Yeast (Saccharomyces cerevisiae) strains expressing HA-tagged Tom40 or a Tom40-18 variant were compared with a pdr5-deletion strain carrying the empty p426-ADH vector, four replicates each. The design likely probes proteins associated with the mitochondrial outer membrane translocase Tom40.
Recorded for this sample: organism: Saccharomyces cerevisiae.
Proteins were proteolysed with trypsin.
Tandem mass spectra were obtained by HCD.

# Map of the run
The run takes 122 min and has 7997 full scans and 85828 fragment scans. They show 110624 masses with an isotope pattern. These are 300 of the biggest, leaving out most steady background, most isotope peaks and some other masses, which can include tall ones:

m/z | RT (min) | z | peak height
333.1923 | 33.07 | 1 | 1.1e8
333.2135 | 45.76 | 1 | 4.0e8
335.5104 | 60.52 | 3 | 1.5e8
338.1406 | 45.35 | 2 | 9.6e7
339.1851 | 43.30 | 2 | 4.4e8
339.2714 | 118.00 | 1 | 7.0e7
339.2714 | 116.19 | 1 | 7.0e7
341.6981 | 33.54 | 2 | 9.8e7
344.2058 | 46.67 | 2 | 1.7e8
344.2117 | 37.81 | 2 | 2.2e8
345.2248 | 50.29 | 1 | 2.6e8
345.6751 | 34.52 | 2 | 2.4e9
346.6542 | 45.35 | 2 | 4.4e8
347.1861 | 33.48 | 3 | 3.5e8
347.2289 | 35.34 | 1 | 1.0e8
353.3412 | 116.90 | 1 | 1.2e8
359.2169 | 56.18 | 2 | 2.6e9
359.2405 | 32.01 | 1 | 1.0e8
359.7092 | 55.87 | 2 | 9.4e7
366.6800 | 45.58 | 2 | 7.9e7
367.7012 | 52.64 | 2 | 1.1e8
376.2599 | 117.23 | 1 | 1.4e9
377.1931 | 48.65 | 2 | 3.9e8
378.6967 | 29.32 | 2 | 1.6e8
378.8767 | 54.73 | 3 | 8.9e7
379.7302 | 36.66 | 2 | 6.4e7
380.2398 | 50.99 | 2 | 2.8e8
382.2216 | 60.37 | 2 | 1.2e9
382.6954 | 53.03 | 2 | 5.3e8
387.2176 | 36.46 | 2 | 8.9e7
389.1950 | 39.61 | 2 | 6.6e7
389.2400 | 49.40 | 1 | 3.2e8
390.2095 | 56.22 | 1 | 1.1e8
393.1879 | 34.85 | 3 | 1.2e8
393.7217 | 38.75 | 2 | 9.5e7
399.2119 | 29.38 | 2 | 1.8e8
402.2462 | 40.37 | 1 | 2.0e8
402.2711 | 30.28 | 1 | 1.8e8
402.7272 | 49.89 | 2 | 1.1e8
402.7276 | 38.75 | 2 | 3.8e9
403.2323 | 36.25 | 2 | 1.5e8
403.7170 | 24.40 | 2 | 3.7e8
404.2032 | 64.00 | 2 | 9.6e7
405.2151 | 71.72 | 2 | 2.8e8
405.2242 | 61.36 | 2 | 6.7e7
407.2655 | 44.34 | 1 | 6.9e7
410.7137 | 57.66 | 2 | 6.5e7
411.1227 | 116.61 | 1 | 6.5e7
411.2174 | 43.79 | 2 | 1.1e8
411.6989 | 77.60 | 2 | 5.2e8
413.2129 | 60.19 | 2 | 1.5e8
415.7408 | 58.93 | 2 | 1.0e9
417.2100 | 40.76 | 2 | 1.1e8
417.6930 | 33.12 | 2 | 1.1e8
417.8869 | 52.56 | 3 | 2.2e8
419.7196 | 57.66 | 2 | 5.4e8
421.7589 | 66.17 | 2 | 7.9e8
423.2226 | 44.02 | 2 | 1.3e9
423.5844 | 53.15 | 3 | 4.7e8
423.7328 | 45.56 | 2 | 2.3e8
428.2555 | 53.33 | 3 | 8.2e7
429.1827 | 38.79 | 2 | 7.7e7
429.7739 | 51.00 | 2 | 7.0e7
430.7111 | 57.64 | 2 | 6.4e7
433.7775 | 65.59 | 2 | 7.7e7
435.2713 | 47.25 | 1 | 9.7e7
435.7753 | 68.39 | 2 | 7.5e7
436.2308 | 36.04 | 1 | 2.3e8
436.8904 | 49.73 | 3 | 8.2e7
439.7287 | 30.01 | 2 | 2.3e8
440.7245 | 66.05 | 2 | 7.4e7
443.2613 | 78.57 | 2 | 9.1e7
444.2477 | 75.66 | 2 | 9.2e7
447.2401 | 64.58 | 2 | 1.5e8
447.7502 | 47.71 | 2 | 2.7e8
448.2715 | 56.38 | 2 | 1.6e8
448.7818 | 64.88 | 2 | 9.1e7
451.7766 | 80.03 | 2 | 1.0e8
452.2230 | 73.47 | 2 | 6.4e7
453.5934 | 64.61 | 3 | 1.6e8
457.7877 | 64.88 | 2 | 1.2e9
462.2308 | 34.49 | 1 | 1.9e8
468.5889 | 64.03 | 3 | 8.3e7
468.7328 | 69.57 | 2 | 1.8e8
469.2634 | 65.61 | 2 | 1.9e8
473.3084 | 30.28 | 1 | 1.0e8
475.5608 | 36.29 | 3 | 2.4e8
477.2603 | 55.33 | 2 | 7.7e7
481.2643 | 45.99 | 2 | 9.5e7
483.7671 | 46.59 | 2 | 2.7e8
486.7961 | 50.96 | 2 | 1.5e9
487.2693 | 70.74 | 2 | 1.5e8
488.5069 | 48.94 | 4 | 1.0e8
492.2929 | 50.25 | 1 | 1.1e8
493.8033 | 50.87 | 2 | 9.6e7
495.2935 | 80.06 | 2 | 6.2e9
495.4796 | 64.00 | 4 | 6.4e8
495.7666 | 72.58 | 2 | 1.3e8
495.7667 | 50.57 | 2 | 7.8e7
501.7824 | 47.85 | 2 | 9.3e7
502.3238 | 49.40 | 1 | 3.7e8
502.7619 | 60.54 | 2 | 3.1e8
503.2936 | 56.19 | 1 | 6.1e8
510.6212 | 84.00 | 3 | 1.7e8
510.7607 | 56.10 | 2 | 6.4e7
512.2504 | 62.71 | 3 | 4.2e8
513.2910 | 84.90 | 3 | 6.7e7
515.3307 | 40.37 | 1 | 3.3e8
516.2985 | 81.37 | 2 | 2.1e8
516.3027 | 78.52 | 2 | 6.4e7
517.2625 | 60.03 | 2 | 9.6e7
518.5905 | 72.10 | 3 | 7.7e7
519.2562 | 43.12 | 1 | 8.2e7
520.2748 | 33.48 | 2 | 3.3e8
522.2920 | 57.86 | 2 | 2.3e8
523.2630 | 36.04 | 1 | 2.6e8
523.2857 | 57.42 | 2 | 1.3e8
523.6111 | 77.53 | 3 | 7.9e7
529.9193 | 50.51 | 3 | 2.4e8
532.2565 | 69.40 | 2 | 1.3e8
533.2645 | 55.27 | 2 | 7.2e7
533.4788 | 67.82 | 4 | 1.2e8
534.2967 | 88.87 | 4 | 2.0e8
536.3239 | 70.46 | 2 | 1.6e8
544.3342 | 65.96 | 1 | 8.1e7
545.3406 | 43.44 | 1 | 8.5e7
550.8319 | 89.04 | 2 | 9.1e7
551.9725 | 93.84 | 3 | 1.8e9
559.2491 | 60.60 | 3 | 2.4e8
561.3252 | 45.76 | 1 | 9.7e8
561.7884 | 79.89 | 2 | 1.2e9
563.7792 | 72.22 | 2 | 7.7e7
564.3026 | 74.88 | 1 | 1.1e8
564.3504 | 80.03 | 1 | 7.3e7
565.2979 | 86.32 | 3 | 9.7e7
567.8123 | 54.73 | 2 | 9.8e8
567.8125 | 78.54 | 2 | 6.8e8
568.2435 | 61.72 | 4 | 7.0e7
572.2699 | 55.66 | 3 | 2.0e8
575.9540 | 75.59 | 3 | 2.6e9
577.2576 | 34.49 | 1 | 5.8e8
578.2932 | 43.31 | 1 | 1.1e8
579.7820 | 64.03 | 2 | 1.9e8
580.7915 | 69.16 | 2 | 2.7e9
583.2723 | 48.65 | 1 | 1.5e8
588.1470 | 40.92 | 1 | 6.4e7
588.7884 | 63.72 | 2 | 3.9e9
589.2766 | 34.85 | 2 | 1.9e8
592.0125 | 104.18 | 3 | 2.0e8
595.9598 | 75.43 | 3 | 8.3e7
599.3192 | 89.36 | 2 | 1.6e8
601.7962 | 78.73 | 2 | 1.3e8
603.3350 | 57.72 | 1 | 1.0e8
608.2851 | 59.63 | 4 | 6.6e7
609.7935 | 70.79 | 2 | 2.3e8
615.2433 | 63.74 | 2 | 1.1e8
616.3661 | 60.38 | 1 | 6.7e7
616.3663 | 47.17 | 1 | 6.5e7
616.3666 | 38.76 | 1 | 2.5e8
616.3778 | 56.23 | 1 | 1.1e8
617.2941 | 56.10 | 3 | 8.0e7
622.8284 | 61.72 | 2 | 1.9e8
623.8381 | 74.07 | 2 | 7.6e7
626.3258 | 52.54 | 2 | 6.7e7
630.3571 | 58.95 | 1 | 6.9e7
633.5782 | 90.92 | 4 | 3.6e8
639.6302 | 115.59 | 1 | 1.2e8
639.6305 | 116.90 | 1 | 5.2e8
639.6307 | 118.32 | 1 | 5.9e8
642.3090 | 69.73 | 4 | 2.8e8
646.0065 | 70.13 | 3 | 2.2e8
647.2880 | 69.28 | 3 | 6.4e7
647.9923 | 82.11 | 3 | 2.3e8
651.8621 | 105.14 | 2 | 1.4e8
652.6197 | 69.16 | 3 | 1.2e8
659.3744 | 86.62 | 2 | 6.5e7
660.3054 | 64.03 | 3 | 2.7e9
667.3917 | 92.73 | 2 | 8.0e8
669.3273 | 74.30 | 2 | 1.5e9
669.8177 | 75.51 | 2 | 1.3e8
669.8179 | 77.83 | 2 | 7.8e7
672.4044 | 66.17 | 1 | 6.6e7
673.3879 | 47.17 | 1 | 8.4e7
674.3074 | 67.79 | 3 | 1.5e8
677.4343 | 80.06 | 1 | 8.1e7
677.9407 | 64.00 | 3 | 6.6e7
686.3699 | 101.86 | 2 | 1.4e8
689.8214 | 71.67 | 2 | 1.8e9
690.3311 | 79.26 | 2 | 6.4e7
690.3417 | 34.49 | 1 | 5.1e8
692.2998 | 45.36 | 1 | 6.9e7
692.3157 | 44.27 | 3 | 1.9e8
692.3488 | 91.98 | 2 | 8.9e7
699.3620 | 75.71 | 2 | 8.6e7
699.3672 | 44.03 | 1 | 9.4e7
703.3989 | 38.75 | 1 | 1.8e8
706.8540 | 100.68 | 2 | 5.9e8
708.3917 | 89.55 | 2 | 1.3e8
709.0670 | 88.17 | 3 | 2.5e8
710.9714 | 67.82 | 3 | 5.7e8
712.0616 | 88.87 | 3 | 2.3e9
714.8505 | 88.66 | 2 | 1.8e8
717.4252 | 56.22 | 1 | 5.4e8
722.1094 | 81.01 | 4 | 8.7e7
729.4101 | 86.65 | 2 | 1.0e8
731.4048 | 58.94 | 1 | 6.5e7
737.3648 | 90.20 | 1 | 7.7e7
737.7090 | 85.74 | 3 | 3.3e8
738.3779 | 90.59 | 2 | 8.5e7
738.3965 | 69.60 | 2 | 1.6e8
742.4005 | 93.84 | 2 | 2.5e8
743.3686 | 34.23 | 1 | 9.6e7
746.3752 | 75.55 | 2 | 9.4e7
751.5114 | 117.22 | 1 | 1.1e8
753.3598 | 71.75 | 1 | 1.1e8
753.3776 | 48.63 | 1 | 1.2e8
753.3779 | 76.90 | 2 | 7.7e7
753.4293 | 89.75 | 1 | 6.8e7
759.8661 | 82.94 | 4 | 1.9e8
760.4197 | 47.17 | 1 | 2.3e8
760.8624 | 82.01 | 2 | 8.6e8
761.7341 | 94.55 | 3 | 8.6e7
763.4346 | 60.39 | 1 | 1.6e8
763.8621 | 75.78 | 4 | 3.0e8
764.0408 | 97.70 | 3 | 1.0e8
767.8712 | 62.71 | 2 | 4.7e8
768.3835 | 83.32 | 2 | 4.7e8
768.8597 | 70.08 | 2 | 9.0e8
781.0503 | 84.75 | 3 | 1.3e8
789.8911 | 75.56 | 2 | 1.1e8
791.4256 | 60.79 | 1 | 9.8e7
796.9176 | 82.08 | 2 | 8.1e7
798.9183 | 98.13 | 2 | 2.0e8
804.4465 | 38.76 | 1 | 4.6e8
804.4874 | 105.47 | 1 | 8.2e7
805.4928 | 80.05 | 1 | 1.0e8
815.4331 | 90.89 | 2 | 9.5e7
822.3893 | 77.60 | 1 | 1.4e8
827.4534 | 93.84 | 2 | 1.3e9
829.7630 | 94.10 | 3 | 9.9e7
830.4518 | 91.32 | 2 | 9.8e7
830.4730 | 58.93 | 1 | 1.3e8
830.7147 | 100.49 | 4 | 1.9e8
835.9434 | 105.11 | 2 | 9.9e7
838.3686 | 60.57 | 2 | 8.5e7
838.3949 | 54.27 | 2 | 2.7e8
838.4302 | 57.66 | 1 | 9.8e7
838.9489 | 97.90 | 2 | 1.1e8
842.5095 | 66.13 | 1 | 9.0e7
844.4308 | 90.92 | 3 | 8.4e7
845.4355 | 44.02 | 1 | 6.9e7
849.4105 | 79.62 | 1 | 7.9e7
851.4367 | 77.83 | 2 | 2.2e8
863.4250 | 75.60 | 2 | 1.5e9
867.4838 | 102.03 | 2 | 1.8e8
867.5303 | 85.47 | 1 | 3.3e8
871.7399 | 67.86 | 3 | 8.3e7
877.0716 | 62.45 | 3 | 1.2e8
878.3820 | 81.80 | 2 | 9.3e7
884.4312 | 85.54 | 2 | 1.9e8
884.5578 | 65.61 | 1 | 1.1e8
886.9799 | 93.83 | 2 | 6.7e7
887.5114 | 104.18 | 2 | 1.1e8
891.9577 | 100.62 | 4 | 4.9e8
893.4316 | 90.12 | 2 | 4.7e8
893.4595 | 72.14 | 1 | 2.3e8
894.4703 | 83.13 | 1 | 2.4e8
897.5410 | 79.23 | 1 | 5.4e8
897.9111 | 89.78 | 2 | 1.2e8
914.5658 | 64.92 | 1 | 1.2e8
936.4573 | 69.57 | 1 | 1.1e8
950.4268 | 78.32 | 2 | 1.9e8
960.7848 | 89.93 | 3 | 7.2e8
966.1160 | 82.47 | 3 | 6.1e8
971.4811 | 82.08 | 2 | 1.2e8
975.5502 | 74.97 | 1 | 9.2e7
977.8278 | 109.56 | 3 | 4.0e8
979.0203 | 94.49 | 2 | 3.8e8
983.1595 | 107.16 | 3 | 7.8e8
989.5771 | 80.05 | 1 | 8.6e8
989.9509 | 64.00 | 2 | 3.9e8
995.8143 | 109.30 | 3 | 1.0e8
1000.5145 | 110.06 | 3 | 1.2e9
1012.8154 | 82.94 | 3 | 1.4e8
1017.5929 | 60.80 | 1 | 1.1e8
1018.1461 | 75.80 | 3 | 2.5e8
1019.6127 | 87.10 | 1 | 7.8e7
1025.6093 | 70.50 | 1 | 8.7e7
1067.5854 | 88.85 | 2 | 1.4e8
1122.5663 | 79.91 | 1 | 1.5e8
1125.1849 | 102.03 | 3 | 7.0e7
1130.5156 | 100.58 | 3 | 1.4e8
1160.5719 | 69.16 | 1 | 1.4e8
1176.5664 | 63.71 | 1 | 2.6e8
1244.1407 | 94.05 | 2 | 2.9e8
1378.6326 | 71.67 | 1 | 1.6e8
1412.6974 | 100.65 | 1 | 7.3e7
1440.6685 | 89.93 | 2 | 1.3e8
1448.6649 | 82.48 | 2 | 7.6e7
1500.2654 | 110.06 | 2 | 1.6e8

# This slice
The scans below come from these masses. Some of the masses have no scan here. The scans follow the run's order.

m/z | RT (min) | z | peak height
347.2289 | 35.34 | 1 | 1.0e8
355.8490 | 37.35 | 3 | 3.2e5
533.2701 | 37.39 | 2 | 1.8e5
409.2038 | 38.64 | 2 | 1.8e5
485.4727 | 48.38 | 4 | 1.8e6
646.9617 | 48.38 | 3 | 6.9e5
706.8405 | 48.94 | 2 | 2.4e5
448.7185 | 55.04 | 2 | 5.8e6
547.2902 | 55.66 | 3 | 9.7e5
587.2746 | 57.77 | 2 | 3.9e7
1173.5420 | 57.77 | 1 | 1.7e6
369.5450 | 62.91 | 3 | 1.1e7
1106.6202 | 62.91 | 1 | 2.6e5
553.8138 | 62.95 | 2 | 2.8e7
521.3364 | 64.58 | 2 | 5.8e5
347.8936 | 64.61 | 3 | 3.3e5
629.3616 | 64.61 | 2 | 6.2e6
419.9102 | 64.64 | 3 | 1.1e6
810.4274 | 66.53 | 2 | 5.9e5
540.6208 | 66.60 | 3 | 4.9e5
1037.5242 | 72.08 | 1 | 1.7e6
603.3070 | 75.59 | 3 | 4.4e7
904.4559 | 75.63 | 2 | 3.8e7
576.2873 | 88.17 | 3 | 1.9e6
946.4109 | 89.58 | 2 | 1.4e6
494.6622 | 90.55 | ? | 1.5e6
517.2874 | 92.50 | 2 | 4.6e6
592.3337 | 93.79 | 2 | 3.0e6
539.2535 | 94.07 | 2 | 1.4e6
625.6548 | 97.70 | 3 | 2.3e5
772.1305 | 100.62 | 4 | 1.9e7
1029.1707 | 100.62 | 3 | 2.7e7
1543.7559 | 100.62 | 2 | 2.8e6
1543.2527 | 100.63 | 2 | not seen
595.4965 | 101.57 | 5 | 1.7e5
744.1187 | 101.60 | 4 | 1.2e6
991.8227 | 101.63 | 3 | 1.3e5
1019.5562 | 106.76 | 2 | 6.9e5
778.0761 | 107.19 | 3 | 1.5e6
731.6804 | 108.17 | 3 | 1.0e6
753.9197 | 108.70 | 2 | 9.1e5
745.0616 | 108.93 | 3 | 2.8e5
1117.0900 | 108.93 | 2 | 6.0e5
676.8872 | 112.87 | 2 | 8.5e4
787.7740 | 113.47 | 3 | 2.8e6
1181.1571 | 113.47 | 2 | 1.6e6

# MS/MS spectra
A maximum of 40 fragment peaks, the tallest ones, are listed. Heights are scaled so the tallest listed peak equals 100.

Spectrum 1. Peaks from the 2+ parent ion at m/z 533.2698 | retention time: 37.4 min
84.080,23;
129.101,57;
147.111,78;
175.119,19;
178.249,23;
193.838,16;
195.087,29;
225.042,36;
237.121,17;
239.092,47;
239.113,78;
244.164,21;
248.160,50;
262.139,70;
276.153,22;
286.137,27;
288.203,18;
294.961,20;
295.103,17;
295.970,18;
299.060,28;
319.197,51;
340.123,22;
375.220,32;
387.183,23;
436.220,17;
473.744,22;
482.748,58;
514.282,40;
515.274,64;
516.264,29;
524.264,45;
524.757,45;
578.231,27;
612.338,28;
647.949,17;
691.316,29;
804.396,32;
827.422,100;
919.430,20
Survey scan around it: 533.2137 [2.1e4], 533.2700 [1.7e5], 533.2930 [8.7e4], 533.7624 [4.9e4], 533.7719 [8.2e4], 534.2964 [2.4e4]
Matched peaks:
y1 +K: 147.11
y2 +D: 262.14
y3 +I: 375.22
y7: 827.42
y8^2 +H: 482.75
b2 +TH: 239.11
b5 +SDH: 578.23
b6 +I: 691.32
b7 +I: 804.40
b8 +D: 919.43
y1-H2O: 129.10
y8-H2O^2: 473.74
p-H2O^2: 524.26
p-NH3^2: 524.76
internal-HSD: 340.12
immonium K-NH3: 84.08
Hits:
1. THSDHIIDK (confidence 99%)

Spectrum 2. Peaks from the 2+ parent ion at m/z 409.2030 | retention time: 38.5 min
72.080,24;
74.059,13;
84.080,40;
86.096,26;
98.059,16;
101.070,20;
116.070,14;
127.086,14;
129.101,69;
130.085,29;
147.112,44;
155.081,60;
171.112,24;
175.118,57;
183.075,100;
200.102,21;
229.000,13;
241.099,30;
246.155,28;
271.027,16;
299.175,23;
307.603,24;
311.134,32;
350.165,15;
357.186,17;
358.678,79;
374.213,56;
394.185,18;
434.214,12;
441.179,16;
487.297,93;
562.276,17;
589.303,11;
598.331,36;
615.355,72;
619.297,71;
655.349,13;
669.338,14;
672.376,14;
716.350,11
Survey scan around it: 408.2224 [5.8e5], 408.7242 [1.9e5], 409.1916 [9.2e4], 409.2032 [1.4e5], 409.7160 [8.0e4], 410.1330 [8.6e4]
Matched peaks:
y1 +R: 175.12
y3 +MQ: 434.21
y4 +Q: 562.28
y5 +G: 619.30
y6 +P: 716.35
y6^2: 358.68
y6-NH3^2: 350.17
a1: 74.06
a2: 171.11
immonium Q: 101.07
Hits:
1. TPGQMQR (confidence 99%)

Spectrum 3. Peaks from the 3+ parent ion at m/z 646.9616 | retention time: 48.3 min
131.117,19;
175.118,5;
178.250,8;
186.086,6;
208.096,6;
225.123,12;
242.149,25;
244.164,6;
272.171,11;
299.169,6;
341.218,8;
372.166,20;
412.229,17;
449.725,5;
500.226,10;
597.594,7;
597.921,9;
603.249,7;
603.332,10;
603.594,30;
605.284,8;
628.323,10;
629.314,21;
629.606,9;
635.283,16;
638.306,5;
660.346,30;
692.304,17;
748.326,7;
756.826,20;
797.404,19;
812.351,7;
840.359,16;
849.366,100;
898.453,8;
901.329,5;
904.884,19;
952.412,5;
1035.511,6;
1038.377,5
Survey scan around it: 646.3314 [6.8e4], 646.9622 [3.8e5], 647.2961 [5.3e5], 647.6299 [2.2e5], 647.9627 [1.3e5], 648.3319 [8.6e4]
Matched peaks:
y1 +R: 175.12
y2 +P: 272.17
y6: 660.35
y7 +H: 797.40
y8 +T: 898.45
y8^2: 449.73
y9 +H: 1035.51
y10^2 +C[+71.0371]: 605.28
y11^2 +C[+71.0371]: 692.30
y12^2 +E: 756.83
y14^2 +GQ: 849.37
b2 +LQ: 242.15
b3 +G: 299.17
y14-H2O^2: 840.36
y15-NH3^2: 904.88
b2-NH3: 225.12
internal-QG: 186.09
Hits:
1. LQGQEC[+71.0371]C[+71.0371]HTHGPAYPR (confidence 90%)

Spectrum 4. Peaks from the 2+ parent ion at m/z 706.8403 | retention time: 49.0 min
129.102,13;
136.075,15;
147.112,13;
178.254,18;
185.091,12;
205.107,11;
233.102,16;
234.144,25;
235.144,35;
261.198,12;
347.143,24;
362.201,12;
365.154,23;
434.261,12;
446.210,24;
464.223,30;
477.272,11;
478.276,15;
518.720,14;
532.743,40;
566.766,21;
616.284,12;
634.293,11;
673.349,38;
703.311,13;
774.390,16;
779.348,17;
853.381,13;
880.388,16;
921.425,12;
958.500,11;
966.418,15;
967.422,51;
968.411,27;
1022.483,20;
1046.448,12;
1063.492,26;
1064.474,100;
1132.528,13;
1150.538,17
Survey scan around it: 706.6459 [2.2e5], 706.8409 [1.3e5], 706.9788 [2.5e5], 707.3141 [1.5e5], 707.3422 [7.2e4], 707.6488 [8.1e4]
Matched peaks:
y1 +K: 147.11
y6: 673.35
y7 +T: 774.39
y8 +M[+15.9949]: 921.43
y9 +T: 1022.48
y10 +Q: 1150.54
b8: 966.42
y1-H2O: 129.10
y10-H2O: 1132.53
y10-H2O^2: 566.77
a2: 235.14
immonium Y: 136.08
Hits:
1. YVQTM[+15.9949]TPEQATK (confidence 99%)

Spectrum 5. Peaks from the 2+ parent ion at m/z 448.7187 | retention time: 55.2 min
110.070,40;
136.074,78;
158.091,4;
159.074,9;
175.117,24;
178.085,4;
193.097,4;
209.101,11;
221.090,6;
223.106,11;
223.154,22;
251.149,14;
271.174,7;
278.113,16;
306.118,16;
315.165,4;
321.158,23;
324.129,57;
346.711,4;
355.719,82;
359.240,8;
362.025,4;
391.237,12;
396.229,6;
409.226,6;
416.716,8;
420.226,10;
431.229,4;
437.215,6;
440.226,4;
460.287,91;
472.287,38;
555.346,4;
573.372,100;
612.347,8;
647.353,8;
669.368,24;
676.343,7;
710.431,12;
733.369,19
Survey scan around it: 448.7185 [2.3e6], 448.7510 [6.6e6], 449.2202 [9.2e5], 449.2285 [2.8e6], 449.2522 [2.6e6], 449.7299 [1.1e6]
Matched peaks:
y1 +R: 175.12
y4 +PSL: 472.29
y6 +GM[+15.9949]: 676.34
y7 +G: 733.37
b2 +YG: 221.09
b3 +G: 278.11
y1-NH3: 158.09
y2-NH3: 271.17
y6-CH4SO: 612.35
y7-CH4SO: 669.37
a2: 193.10
p-CH4SO^2: 416.72
immonium Y: 136.07
Hits:
1. YGGM[+15.9949]PSLR (confidence 99%)
Looks chimeric with: DAHITALR (2+, m/z 448.75): b3 324.13, y3 359.24, b4 437.22, y4 460.29, y5 573.37, y6 710.43

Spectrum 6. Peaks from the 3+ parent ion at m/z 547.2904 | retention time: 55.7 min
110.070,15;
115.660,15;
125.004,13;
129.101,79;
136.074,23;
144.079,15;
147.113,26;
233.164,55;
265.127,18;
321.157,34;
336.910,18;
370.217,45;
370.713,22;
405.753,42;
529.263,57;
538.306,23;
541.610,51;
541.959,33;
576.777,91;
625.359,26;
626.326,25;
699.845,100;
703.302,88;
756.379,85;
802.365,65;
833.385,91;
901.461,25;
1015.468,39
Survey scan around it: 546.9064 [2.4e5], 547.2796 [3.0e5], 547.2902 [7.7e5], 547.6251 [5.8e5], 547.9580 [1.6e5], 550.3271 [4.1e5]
Matched peaks:
y1 +K: 147.11
y2 +C[+71.0371]: 321.16
y4 +HA: 529.26
y4^2: 265.13
y5 +C[+71.0371]: 703.30
y6 +V: 802.37
y8 +NV: 1015.47
y9^2 +H: 576.78
y11^2 +FV: 699.85
y12^2 +L: 756.38
b6^2: 370.22
y1-H2O: 129.10
p-NH3^3: 541.61
immonium H: 110.07
Hits:
1. KLFVHNVVC[+71.0371]HAC[+71.0371]K (confidence 90%)

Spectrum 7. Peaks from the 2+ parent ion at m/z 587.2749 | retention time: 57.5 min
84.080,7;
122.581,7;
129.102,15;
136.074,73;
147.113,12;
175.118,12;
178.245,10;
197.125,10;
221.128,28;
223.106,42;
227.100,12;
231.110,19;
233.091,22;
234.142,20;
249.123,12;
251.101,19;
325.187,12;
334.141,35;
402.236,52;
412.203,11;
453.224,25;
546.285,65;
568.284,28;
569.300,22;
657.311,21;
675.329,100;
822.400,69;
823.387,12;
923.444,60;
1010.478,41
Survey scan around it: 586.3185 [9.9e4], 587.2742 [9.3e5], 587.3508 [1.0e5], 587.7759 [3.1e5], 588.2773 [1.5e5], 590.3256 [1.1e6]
Matched peaks:
y1 +K: 147.11
y2 +S: 234.14
y4 +PA: 402.24
y6 +GS: 546.29
y7 +E: 675.33
y8 +F: 822.40
y9 +T: 923.44
y10 +S: 1010.48
b2 +YS: 251.10
y1-H2O: 129.10
y7-H2O: 657.31
y9-H2O^2: 453.22
b2-H2O: 233.09
b3-H2O: 334.14
a2: 223.11
internal-TF-CO: 221.13
internal-TF: 249.12
immonium K-NH3: 84.08
immonium Y: 136.07
Hits:
1. YSTFEGSPASK (confidence 99%)

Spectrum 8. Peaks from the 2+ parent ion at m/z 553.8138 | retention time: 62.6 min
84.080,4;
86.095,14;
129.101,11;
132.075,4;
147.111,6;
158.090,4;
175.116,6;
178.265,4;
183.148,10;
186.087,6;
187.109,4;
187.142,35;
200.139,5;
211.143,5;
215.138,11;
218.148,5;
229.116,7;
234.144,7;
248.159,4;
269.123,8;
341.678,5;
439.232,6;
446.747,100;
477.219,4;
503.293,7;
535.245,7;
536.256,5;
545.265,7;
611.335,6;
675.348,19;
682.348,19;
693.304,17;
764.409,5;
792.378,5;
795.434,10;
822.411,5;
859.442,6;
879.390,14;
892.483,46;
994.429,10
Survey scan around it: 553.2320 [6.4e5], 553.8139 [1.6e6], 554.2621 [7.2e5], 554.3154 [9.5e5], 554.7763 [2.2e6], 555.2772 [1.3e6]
Matched peaks:
y1 +R: 175.12
y3 +YT: 439.23
y5 +KD: 682.35
y5^2: 341.68
y6 +L: 795.43
y7 +P: 892.48
y7^2: 446.75
y8^2 +L: 503.29
b2 +TL: 215.14
y1-NH3: 158.09
a2: 187.14
internal-LP-CO: 183.15
internal-LP: 211.14
immonium K-NH3: 84.08
immonium L/I: 86.10
Hits:
1. TLPLKDYTR (confidence 99%)

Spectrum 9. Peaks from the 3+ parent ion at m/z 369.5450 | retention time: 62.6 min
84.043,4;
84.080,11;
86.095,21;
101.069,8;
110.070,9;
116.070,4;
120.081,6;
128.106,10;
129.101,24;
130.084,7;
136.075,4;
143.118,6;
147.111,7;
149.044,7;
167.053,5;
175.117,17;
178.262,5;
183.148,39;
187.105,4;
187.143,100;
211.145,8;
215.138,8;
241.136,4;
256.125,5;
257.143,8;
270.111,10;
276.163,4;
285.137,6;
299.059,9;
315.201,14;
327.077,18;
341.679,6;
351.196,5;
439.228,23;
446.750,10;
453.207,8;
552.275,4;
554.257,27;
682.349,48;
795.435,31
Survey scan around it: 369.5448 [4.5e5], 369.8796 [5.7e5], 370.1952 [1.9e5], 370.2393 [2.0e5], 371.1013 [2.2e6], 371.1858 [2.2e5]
The same neutral mass as scan 8, in a different charge state and at about the same time. Shared peaks include scan 8's b2, y1, y3, y5, y5^2, y6 and y7^2.
Matched peaks:
y1 +R: 175.12
y2 +T: 276.16
y3 +Y: 439.23
y4 +D: 554.26
y5 +K: 682.35
y5^2: 341.68
y6 +L: 795.44
y7^2 +P: 446.75
b2 +TL: 215.14
a2: 187.14
internal-LP-CO: 183.15
internal-LP: 211.15
immonium K-NH3: 84.08
immonium L/I: 86.10
immonium Y: 136.08
Hits:
1. TLPLKDYTR (confidence 99%)

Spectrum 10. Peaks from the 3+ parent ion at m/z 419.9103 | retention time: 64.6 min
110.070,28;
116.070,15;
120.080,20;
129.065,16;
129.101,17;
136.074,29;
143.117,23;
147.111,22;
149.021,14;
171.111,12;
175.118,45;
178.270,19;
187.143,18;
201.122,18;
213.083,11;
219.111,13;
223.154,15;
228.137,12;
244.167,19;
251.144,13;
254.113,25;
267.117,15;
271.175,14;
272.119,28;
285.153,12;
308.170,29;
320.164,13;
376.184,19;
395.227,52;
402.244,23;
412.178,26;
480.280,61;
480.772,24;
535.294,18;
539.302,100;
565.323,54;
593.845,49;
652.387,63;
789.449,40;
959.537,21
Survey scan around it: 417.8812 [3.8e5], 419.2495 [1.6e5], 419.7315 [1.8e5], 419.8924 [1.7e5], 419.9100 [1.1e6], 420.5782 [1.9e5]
Matched peaks:
y1 +R: 175.12
y3 +NI: 402.24
y4 +H: 539.30
y5 +I: 652.39
y6 +H: 789.45
y6^2: 395.23
y8 +GL: 959.54
y8^2: 480.28
y10^2 +GI: 565.32
y11^2 +G: 593.85
b2 +AG: 129.07
y2-NH3: 271.18
internal-GI-CO: 143.12
internal-GI: 171.11
internal-GGIG: 285.15
internal-GLH: 308.17
immonium H: 110.07
Hits:
1. AGGIGLHIHNIR (confidence 99%)

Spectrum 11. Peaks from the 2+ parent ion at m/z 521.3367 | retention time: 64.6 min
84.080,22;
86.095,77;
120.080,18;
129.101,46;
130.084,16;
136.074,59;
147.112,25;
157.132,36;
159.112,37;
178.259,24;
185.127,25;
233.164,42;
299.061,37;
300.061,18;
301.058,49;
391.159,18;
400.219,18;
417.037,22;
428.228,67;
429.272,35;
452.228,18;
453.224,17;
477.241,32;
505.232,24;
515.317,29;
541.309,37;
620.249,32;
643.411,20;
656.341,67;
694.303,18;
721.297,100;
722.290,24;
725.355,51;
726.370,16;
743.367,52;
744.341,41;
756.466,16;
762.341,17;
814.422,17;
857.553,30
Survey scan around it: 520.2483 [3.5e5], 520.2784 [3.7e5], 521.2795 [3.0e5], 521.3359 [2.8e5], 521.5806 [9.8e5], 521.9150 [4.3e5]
Matched peaks:
y1 +K: 147.11
y5: 515.32
y6 +K: 643.41
y8^2 +TL: 429.27
b2 +AL: 185.13
y1-H2O: 129.10
y1-NH3: 130.08
a2: 157.13
immonium K-NH3: 84.08
immonium L/I: 86.10
Hits:
1. ALTLKPSLAK (confidence 90%)

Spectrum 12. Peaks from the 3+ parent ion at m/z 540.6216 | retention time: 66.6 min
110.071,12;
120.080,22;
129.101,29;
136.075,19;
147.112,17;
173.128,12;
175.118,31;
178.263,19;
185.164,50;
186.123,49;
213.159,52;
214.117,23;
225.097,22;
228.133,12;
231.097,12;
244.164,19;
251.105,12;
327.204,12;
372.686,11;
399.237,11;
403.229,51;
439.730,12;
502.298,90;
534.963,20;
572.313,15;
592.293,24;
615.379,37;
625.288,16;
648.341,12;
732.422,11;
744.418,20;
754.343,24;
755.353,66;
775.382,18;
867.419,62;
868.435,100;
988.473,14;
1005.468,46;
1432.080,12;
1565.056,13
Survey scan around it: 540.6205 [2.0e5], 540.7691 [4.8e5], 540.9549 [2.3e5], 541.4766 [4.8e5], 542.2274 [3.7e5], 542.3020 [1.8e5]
Matched peaks:
y1 +R: 175.12
y3 +VE: 403.23
y4 +V: 502.30
y5 +I: 615.38
y6 +E: 744.42
b7: 775.38
b9 +TE: 1005.47
Hits:
1. KSVTETETEIVVER (confidence 90%)

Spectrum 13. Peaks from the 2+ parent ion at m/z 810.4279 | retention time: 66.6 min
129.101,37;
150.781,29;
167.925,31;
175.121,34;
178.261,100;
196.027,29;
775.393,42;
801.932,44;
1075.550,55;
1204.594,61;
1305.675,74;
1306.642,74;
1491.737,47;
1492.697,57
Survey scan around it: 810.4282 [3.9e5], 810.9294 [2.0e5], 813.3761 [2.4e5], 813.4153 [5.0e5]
Matched peaks:
y1 +R: 175.12
y9: 1075.55
y10 +E: 1204.59
y11 +T: 1305.68
y13 +SV: 1491.74
b7: 775.39
Hits:
1. KSVTETETEIVVER (confidence 90%)

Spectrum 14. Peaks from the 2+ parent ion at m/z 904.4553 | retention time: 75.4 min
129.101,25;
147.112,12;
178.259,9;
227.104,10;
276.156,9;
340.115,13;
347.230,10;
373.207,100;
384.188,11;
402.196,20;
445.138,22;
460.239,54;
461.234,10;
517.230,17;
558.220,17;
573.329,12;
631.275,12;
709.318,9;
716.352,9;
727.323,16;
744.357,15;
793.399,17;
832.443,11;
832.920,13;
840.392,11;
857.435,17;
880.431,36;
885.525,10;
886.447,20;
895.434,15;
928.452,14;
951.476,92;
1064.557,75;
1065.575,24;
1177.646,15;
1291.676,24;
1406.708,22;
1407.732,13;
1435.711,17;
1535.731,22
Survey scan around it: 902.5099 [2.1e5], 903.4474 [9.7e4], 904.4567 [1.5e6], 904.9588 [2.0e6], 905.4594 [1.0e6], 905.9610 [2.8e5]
Matched peaks:
y1 +K: 147.11
y2 +E: 276.16
y3 +P: 373.21
y4 +S: 460.24
y5 +L: 573.33
y7 +GY: 793.40
y8 +S: 880.43
y9 +A: 951.48
y10 +I: 1064.56
y11 +L: 1177.65
y12 +N: 1291.68
y13 +D: 1406.71
y14 +E: 1535.73
y15^2 +K: 832.44
b4: 402.20
b5 +D: 517.23
b6 +N: 631.28
b7 +L: 744.36
b8 +I: 857.44
b14: 1435.71
y1-H2O: 129.10
b4-H2O: 384.19
b7-NH3: 727.32
a7: 716.35
p-H2O^2: 895.43
internal-PE: 227.10
Hits:
1. GSKEDNLIASGYLSPEK (confidence 99%)

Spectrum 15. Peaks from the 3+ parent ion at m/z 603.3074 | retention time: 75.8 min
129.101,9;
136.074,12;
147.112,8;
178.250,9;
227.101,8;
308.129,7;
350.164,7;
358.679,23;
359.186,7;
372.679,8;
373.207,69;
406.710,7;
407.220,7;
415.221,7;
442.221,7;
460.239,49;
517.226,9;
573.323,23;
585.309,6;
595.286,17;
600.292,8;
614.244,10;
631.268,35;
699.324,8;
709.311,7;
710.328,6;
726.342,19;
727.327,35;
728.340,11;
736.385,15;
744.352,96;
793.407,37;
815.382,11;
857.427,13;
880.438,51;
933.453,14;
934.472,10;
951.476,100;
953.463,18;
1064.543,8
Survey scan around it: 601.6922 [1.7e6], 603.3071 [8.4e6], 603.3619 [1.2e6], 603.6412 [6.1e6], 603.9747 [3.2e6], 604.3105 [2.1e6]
The same neutral mass as scan 14, at another charge and at about the same time. Shared peaks include scan 14's b8, y1, y3, y4, y5, y7, y8 and y9.
Matched peaks:
y1 +K: 147.11
y3 +PE: 373.21
y4 +S: 460.24
y5 +L: 573.32
y6 +Y: 736.39
y7 +G: 793.41
y8 +S: 880.44
y9 +A: 951.48
b5: 517.23
b6 +N: 631.27
b7 +L: 744.35
b7^2: 372.68
b8 +I: 857.43
y1-H2O: 129.10
b6-NH3: 614.24
b7-H2O: 726.34
b7-NH3: 727.33
internal-PE: 227.10
immonium Y: 136.07
Hits:
1. GSKEDNLIASGYLSPEK (confidence 99%)

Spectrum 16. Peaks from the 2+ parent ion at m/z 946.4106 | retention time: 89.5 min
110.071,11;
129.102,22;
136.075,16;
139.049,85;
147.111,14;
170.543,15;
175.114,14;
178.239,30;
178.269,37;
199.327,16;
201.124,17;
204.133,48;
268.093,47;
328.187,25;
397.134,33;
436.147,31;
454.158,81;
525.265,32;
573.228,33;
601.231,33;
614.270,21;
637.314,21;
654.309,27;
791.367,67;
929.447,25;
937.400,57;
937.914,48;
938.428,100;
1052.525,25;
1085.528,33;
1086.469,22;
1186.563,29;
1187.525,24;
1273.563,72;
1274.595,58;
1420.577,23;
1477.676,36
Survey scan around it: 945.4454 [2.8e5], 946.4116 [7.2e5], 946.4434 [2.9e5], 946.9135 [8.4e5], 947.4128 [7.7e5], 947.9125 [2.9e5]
Matched peaks: no ion series assigned
Hits: unknown

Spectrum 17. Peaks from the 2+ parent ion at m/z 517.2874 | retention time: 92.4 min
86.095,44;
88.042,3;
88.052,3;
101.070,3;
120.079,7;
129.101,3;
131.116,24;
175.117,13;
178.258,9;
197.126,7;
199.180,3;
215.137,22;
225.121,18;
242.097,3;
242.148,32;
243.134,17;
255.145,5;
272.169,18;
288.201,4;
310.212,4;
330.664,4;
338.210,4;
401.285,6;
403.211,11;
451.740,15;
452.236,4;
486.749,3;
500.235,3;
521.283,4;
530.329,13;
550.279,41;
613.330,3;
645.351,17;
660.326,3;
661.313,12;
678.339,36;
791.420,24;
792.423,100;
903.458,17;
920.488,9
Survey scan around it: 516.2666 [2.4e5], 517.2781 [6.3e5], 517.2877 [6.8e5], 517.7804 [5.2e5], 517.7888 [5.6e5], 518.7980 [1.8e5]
Matched peaks:
y1 +R: 175.12
y2 +L: 288.20
y3 +I: 401.29
y4 +E: 530.33
y5 +D: 645.35
y6 +F: 792.42
y7 +Q: 920.49
b2 +LQ: 242.15
y7-NH3: 903.46
y7-H2O^2: 451.74
y7-NH3^2: 452.24
b2-NH3: 225.12
internal-EI-CO: 215.14
internal-EI: 243.13
immonium L/I: 86.10
immonium Q: 101.07
immonium F: 120.08
Hits:
1. LQFDEILR (confidence 99%)

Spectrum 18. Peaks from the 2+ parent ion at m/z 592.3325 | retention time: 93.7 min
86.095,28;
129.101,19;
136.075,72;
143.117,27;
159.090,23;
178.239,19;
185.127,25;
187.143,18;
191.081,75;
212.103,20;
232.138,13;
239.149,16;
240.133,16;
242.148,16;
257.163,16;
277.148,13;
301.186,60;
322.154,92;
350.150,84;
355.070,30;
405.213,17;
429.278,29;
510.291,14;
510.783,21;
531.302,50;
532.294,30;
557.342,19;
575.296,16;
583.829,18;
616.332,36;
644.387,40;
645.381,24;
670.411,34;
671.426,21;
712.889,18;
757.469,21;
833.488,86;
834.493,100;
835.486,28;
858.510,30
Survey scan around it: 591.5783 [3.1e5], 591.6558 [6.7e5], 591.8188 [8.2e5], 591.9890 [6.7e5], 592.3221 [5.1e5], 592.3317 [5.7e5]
Matched peaks:
y2 +GR: 232.14
y4 +WL: 531.30
y5 +I: 644.39
y6 +L: 757.47
y7 +T: 858.51
b2 +NP: 212.10
immonium L/I: 86.10
immonium W: 159.09
Hits:
1. NPNTLIWLGR (confidence 99%)

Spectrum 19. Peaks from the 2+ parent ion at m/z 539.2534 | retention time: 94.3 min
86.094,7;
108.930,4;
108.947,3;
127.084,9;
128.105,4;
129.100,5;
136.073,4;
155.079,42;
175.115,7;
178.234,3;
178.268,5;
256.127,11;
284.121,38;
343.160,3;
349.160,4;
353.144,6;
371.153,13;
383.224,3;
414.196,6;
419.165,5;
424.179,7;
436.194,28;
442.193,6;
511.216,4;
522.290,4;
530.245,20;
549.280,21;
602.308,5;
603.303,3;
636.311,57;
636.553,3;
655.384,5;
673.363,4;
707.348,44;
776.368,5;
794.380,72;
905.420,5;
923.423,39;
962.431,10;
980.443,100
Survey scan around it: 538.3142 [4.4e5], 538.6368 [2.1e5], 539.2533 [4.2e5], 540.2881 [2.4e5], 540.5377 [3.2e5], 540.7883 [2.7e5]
Matched peaks:
y2 +C[+71.0371]R: 349.16
y3 +S: 436.19
y4 +I: 549.28
y5 +S: 636.31
y6 +A: 707.35
y7 +S: 794.38
y8 +E: 923.42
y9 +G: 980.44
b2 +PG: 155.08
b3 +E: 284.12
b4 +S: 371.15
b5 +A: 442.19
y3-NH3: 419.17
y7-H2O: 776.37
y8-H2O: 905.42
y9-H2O: 962.43
b4-H2O: 353.14
b5-H2O: 424.18
b6-H2O: 511.22
a2: 127.08
a3: 256.13
a4: 343.16
a5: 414.20
p-H2O^2: 530.25
immonium L/I: 86.09
Hits:
1. PGESASISC[+71.0371]R (confidence 90%)

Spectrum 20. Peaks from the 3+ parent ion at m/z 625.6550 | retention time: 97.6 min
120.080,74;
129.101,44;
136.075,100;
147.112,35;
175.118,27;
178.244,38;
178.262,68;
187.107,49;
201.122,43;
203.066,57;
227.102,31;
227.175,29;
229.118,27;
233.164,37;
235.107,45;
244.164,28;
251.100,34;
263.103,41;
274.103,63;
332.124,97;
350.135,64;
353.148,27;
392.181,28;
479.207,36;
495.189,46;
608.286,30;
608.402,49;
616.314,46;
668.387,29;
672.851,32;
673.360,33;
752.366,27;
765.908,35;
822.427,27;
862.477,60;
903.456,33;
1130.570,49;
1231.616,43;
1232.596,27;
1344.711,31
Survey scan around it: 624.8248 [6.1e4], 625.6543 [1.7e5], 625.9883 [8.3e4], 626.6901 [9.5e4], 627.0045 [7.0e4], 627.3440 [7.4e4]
Matched peaks:
y1 +K: 147.11
y5: 673.36
y7 +ET: 903.46
y9 +NL: 1130.57
y10 +T: 1231.62
y10^2: 616.31
y11 +L: 1344.71
y11^2: 672.85
y13^2 +SV: 765.91
b2 +SD: 203.07
b3 +A: 274.10
y1-H2O: 129.10
immonium F: 120.08
Hits:
1. SDAASVLTNLETFHELK (confidence 99%)

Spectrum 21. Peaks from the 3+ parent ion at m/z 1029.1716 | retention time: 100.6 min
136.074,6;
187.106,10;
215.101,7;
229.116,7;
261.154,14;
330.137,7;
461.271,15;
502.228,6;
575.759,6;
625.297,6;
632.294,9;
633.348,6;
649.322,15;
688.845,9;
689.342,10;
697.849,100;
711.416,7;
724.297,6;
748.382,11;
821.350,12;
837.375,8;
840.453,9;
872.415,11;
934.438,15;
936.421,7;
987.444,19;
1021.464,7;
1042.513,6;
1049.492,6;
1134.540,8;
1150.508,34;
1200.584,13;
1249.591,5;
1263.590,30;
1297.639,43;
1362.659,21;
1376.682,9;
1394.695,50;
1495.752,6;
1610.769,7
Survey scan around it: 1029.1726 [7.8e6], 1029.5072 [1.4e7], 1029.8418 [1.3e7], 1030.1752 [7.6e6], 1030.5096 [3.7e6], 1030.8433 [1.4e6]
Matched peaks:
y2 +NK: 261.15
y4 +SI: 461.27
y6 +HI: 711.42
y7 +E: 840.45
y9 +SD: 1042.51
y11 +GT: 1200.58
y12 +P: 1297.64
y12^2: 649.32
y13 +P: 1394.70
y13^2: 697.85
y14 +T: 1495.75
y14^2: 748.38
y15 +D: 1610.77
b2 +DV: 215.10
b7: 872.42
b8 +D: 987.44
b9 +Y: 1150.51
b9^2: 575.76
b10 +L: 1263.59
b10^2: 632.29
b11 +V: 1362.66
y13-H2O: 1376.68
y13-H2O^2: 688.85
y13-NH3^2: 689.34
a2: 187.11
internal-LD: 229.12
immonium Y: 136.07
Hits:
1. DVDWDKLDYLVIDTPPGTSDEHISINK (confidence 99%)

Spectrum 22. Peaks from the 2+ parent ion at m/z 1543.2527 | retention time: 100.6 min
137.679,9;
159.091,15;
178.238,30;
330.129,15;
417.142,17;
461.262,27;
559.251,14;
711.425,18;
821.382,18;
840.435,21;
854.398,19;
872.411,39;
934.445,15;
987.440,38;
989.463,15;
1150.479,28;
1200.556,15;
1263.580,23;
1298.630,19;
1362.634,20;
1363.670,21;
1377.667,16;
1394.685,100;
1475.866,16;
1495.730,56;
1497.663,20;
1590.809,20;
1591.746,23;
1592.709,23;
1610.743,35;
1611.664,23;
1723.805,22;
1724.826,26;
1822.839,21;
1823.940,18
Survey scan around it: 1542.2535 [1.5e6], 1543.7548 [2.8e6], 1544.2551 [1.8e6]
Same neutral mass as scan 21, at another charge and at about the same time. Shared peaks include scan 21's b7, b8, b10, b11, y13, y14 and y15.
Matched peaks:
y13: 1394.69
y14 +T: 1495.73
y15 +D: 1610.74
b3 +DVD: 330.13
b7: 872.41
b8 +D: 987.44
b10 +YL: 1263.58
b11 +V: 1362.63
y13-NH3: 1377.67
b7-H2O: 854.40
b16-H2O^2: 934.45
internal-DWD: 417.14
immonium W: 159.09
Hits:
1. DVDWDKLDYLVIDTPPGTSDEHISINK (confidence 90%)

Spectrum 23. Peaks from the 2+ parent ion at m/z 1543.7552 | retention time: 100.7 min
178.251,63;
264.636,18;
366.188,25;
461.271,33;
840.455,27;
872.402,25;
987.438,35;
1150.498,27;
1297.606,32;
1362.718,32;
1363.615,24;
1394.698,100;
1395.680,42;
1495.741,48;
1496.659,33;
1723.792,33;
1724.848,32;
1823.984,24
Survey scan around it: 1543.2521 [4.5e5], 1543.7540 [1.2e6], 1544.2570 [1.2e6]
Matched peaks:
y4: 461.27
y7 +EHI: 840.46
y13: 1394.70
y14 +T: 1495.74
b7: 872.40
b8 +D: 987.44
b9 +Y: 1150.50
Hits:
1. DVDWDKLDYLVIDTPPGTSDEHISINK picked at isotope +1 (confidence 90%)

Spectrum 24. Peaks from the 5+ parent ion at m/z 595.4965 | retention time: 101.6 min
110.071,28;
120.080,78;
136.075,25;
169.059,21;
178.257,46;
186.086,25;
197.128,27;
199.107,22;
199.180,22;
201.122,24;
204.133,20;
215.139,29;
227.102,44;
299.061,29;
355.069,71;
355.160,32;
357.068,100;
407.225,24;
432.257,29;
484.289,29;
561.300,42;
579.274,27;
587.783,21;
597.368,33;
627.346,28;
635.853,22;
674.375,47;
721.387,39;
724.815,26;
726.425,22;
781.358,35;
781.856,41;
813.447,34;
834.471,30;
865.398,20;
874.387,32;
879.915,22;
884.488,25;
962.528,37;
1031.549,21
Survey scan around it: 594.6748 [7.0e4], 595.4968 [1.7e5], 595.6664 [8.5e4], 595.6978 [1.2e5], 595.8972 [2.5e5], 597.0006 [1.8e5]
Matched peaks:
y4: 484.29
y5 +I: 597.37
y6 +E: 726.43
y7 +S: 813.45
y7^2: 407.23
y8 +A: 884.49
y9 +F: 1031.55
b2 +GQ: 186.09
b2-NH3: 169.06
b16-NH3^2: 865.40
immonium H: 110.07
immonium F: 120.08
immonium Y: 136.08
Hits:
1. GQDFHIAGESYAGHYIPVFASEILSHK (confidence 90%)

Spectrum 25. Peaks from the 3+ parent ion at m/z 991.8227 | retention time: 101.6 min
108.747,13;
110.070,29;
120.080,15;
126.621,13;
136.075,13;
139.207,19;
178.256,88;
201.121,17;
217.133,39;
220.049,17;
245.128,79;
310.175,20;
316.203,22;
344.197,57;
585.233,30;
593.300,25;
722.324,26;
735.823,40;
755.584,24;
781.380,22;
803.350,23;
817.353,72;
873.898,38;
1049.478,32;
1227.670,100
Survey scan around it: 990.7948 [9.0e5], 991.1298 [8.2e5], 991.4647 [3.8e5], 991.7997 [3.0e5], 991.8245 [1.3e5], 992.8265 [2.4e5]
Matched peaks:
y11: 1227.67
b5: 585.23
b14^2: 735.82
b15^2 +Y: 817.35
b16^2 +I: 873.90
internal-PVF: 344.20
immonium H: 110.07
immonium F: 120.08
immonium Y: 136.08
Hits:
1. GQDFHIAGESYAGHYIPVFASEILSHK (confidence 60%)
2. another sequence or form (confidence 40%)

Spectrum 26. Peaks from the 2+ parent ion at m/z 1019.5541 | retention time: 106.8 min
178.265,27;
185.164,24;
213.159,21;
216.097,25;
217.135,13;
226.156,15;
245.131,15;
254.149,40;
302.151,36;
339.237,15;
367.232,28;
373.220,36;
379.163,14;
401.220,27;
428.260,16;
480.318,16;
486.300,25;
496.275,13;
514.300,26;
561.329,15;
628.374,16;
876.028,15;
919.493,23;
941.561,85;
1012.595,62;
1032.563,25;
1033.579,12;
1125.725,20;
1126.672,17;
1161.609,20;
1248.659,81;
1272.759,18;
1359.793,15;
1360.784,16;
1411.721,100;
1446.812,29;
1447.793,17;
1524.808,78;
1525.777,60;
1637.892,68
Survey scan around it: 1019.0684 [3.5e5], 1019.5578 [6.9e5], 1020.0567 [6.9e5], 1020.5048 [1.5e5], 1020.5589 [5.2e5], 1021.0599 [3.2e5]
Matched peaks:
y4: 428.26
y6 +VT: 628.37
y8 +YQ: 919.49
y10 +EI: 1161.61
y11 +S: 1248.66
y12 +Y: 1411.72
y13 +L: 1524.81
y14 +I: 1637.89
b2 +FP: 245.13
b3 +G: 302.15
b4 +V: 401.22
b5 +I: 514.30
a2: 217.14
internal-VI-CO: 185.16
internal-VI: 213.16
internal-PGV: 254.15
internal-PGVI: 367.23
internal-PGVIL: 480.32
Hits:
1. FPGVILYSEIYQVTGPVR (confidence 99%)

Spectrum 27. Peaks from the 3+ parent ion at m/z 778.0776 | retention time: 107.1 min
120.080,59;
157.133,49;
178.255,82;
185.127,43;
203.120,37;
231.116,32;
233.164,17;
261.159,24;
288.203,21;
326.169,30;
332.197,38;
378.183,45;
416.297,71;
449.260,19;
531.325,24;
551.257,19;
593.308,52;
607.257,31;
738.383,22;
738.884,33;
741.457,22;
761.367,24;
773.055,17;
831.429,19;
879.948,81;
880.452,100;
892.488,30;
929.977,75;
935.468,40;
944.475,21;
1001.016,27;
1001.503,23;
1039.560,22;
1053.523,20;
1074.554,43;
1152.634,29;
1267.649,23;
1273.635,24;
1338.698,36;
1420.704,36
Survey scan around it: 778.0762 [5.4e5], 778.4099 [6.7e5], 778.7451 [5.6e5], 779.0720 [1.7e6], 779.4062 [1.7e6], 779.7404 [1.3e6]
Matched peaks:
y3 +IRK: 416.30
y4 +D: 531.33
y7 +DFV: 892.49
y8 +F: 1039.56
y9 +I: 1152.63
y10 +D: 1267.65
y11 +A: 1338.70
y12^2 +H: 738.38
y13^2 +W: 831.43
y14^2 +P: 879.95
y15^2 +E: 944.48
y16^2 +L: 1001.02
y17^2 +F: 1074.55
b2 +AL: 185.13
b3 +F: 332.20
y15-H2O^2: 935.47
a2: 157.13
internal-LF-CO: 233.16
internal-LF: 261.16
immonium F: 120.08
y12^2+i: 738.88
y14^2+i: 880.45
Hits:
1. ALFLEPWHADIFDFVDIRK (confidence 99%)

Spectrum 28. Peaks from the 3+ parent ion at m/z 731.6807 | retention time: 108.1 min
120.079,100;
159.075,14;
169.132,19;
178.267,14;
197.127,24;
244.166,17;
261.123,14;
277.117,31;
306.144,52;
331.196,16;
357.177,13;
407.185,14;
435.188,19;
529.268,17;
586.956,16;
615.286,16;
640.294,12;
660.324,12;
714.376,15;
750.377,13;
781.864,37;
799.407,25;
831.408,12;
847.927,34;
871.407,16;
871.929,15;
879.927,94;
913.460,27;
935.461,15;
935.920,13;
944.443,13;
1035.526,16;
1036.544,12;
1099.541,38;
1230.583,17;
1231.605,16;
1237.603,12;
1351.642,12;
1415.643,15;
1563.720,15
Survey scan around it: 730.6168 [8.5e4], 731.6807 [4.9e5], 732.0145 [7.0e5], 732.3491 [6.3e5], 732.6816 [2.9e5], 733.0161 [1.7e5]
Matched peaks:
y2 +PK: 244.17
y3 +S: 331.20
y5 +M[+15.9949]H: 615.29
y7 +AL: 799.41
y8 +N: 913.46
y9 +W: 1099.54
y10 +M: 1230.58
y12 +NA: 1415.64
y13^2 +F: 781.86
y14^2 +V: 831.41
y15^2 +P: 879.93
y16^2 +E: 944.44
b2 +TG: 159.08
b3 +F: 306.14
b4 +E: 435.19
y11-CH4SO: 1237.60
y15-CH4SO^2: 847.93
y15-NH3^2: 871.41
y16-H2O^2: 935.46
y16-NH3^2: 935.92
internal-PV-CO: 169.13
internal-PV: 197.13
internal-FE: 277.12
immonium F: 120.08
Hits:
1. TGFEPVFNAMWNALM[+15.9949]HSPK (confidence 99%)

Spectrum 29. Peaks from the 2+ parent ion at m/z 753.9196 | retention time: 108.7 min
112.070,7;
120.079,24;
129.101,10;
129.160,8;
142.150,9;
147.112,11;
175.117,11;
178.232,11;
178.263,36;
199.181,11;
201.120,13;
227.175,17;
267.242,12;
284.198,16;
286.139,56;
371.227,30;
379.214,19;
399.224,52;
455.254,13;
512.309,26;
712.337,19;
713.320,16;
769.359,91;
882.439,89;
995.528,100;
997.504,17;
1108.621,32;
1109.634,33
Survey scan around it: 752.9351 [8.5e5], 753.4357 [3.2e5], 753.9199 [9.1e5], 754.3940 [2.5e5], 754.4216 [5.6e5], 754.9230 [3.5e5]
Matched peaks:
y1 +R: 175.12
y3 +GF: 379.21
y6 +GFE: 712.34
y7 +G: 769.36
y8 +L: 882.44
y9 +I: 995.53
y10 +I: 1108.62
b3 +LDG: 286.14
b4 +L: 399.22
b5 +I: 512.31
a2: 201.12
a4: 371.23
internal-LI-CO: 199.18
internal-LI: 227.18
internal-GLI: 284.20
immonium F: 120.08
y10+i: 1109.63
Hits:
1. LDGLIILGGFEGFR (confidence 99%)

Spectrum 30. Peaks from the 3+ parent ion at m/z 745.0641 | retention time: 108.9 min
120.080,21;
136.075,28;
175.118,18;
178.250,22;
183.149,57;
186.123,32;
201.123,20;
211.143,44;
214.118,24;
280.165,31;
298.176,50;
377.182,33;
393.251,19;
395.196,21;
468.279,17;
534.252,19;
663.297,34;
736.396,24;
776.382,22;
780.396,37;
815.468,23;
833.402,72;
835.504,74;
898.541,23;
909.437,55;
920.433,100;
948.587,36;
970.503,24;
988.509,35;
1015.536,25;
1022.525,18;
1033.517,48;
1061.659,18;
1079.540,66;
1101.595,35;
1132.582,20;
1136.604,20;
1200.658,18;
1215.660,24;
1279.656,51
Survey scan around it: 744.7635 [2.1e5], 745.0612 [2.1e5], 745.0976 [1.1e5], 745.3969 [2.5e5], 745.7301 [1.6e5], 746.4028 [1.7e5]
Matched peaks:
y1 +R: 175.12
y4 +TEE: 534.25
y5 +E: 663.30
y6 +I: 776.38
y7 +G: 833.40
y8 +S: 920.43
y9 +L: 1033.52
y10 +V: 1132.58
b11: 988.51
b12 +L: 1101.60
b13 +V: 1200.66
b11-H2O: 970.50
immonium F: 120.08
Hits:
1. FGVEGGLGGTLLVLSGIETEER (confidence 90%)

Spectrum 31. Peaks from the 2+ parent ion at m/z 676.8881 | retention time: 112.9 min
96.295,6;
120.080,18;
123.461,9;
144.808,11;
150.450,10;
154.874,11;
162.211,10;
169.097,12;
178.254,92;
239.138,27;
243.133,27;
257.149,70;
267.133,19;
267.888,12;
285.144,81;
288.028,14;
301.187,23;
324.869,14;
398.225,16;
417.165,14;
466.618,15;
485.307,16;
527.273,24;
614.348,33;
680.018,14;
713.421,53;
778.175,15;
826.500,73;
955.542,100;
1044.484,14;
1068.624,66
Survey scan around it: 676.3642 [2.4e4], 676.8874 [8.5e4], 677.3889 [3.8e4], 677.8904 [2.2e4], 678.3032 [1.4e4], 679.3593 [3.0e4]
Matched peaks:
y3 +GPK: 301.19
y5 +AL: 485.31
y6 +E: 614.35
y7 +V: 713.42
y8 +L: 826.50
y9 +E: 955.54
y10 +L: 1068.62
b2 +[+42.0106]-EL: 285.14
b3 +L: 398.23
b4 +E: 527.27
b2-H2O: 267.13
a2: 257.15
internal-LE: 243.13
Hits:
1. [+42.0106]-ELLELVEALGPK (confidence 80%)
2. another sequence or form (confidence 20%)

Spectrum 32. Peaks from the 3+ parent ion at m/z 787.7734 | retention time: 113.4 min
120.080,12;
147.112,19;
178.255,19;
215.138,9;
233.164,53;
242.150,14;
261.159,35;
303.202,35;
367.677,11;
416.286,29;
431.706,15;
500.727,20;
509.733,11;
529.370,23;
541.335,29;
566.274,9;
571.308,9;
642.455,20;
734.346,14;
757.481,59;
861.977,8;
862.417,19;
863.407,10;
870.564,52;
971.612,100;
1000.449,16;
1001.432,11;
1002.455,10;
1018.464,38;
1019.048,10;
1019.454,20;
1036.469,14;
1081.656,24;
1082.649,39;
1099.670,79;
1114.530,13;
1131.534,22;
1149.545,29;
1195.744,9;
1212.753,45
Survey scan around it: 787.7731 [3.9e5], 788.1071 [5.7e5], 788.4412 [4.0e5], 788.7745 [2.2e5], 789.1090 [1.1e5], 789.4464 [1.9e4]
Matched peaks:
y1 +K: 147.11
y3 +GV: 303.20
y4 +L: 416.29
y5 +L: 529.37
y6 +I: 642.46
y7 +D: 757.48
y8 +L: 870.56
y9 +T: 971.61
y10 +Q: 1099.67
y11 +I: 1212.75
b2 +IF: 261.16
b8: 734.35
b11 +QSS: 1036.47
b12 +L: 1149.55
y10-H2O: 1081.66
y10-NH3: 1082.65
y10-H2O^2: 541.34
b11-H2O: 1018.46
b12-H2O: 1131.53
a2: 233.16
internal-TL: 215.14
internal-IQ: 242.15
immonium F: 120.08
Hits:
1. IFSGGSNAQSSLIQTLDILLGVK (confidence 99%)

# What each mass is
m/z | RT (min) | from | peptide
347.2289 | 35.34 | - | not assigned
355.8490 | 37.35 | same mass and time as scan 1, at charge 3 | THSDHIIDK
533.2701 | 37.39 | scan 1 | THSDHIIDK
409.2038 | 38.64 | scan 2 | TPGQMQR
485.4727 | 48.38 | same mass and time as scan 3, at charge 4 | LQGQEC[+71.0371]C[+71.0371]HTHGPAYPR
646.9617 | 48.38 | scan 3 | LQGQEC[+71.0371]C[+71.0371]HTHGPAYPR
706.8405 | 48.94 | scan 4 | YVQTM[+15.9949]TPEQATK
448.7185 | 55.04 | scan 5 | YGGM[+15.9949]PSLR
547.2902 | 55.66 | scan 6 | KLFVHNVVC[+71.0371]HAC[+71.0371]K
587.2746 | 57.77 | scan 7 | YSTFEGSPASK
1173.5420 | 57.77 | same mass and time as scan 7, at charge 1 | YSTFEGSPASK
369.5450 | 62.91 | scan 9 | TLPLKDYTR
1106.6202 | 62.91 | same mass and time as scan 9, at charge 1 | TLPLKDYTR
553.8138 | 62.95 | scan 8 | TLPLKDYTR
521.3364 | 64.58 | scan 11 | ALTLKPSLAK
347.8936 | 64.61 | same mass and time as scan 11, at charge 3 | ALTLKPSLAK
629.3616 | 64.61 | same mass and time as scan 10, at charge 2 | AGGIGLHIHNIR
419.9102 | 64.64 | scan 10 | AGGIGLHIHNIR
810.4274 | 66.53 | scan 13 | KSVTETETEIVVER
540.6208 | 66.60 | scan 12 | KSVTETETEIVVER
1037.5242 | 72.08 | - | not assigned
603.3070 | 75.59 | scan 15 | GSKEDNLIASGYLSPEK
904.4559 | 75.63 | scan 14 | GSKEDNLIASGYLSPEK
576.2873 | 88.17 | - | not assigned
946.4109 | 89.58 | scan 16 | not assigned
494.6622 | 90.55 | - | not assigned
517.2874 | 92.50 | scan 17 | LQFDEILR
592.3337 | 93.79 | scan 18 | NPNTLIWLGR
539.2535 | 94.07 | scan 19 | PGESASISC[+71.0371]R
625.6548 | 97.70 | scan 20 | SDAASVLTNLETFHELK
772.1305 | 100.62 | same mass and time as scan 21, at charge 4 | DVDWDKLDYLVIDTPPGTSDEHISINK
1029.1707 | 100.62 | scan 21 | DVDWDKLDYLVIDTPPGTSDEHISINK
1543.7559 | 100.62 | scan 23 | DVDWDKLDYLVIDTPPGTSDEHISINK picked at isotope +1
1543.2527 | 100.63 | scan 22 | DVDWDKLDYLVIDTPPGTSDEHISINK
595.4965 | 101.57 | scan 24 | GQDFHIAGESYAGHYIPVFASEILSHK
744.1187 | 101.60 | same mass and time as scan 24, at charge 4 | GQDFHIAGESYAGHYIPVFASEILSHK
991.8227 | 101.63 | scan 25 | GQDFHIAGESYAGHYIPVFASEILSHK (uncertain)
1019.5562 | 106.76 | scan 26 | FPGVILYSEIYQVTGPVR
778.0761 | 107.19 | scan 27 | ALFLEPWHADIFDFVDIRK
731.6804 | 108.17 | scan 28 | TGFEPVFNAMWNALM[+15.9949]HSPK
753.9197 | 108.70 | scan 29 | LDGLIILGGFEGFR
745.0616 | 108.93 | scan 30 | FGVEGGLGGTLLVLSGIETEER
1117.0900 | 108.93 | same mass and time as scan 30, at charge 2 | FGVEGGLGGTLLVLSGIETEER
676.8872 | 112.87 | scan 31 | [+42.0106]-ELLELVEALGPK (uncertain)
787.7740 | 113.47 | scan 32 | IFSGGSNAQSSLIQTLDILLGVK
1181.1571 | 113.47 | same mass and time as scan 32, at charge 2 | IFSGGSNAQSSLIQTLDILLGVK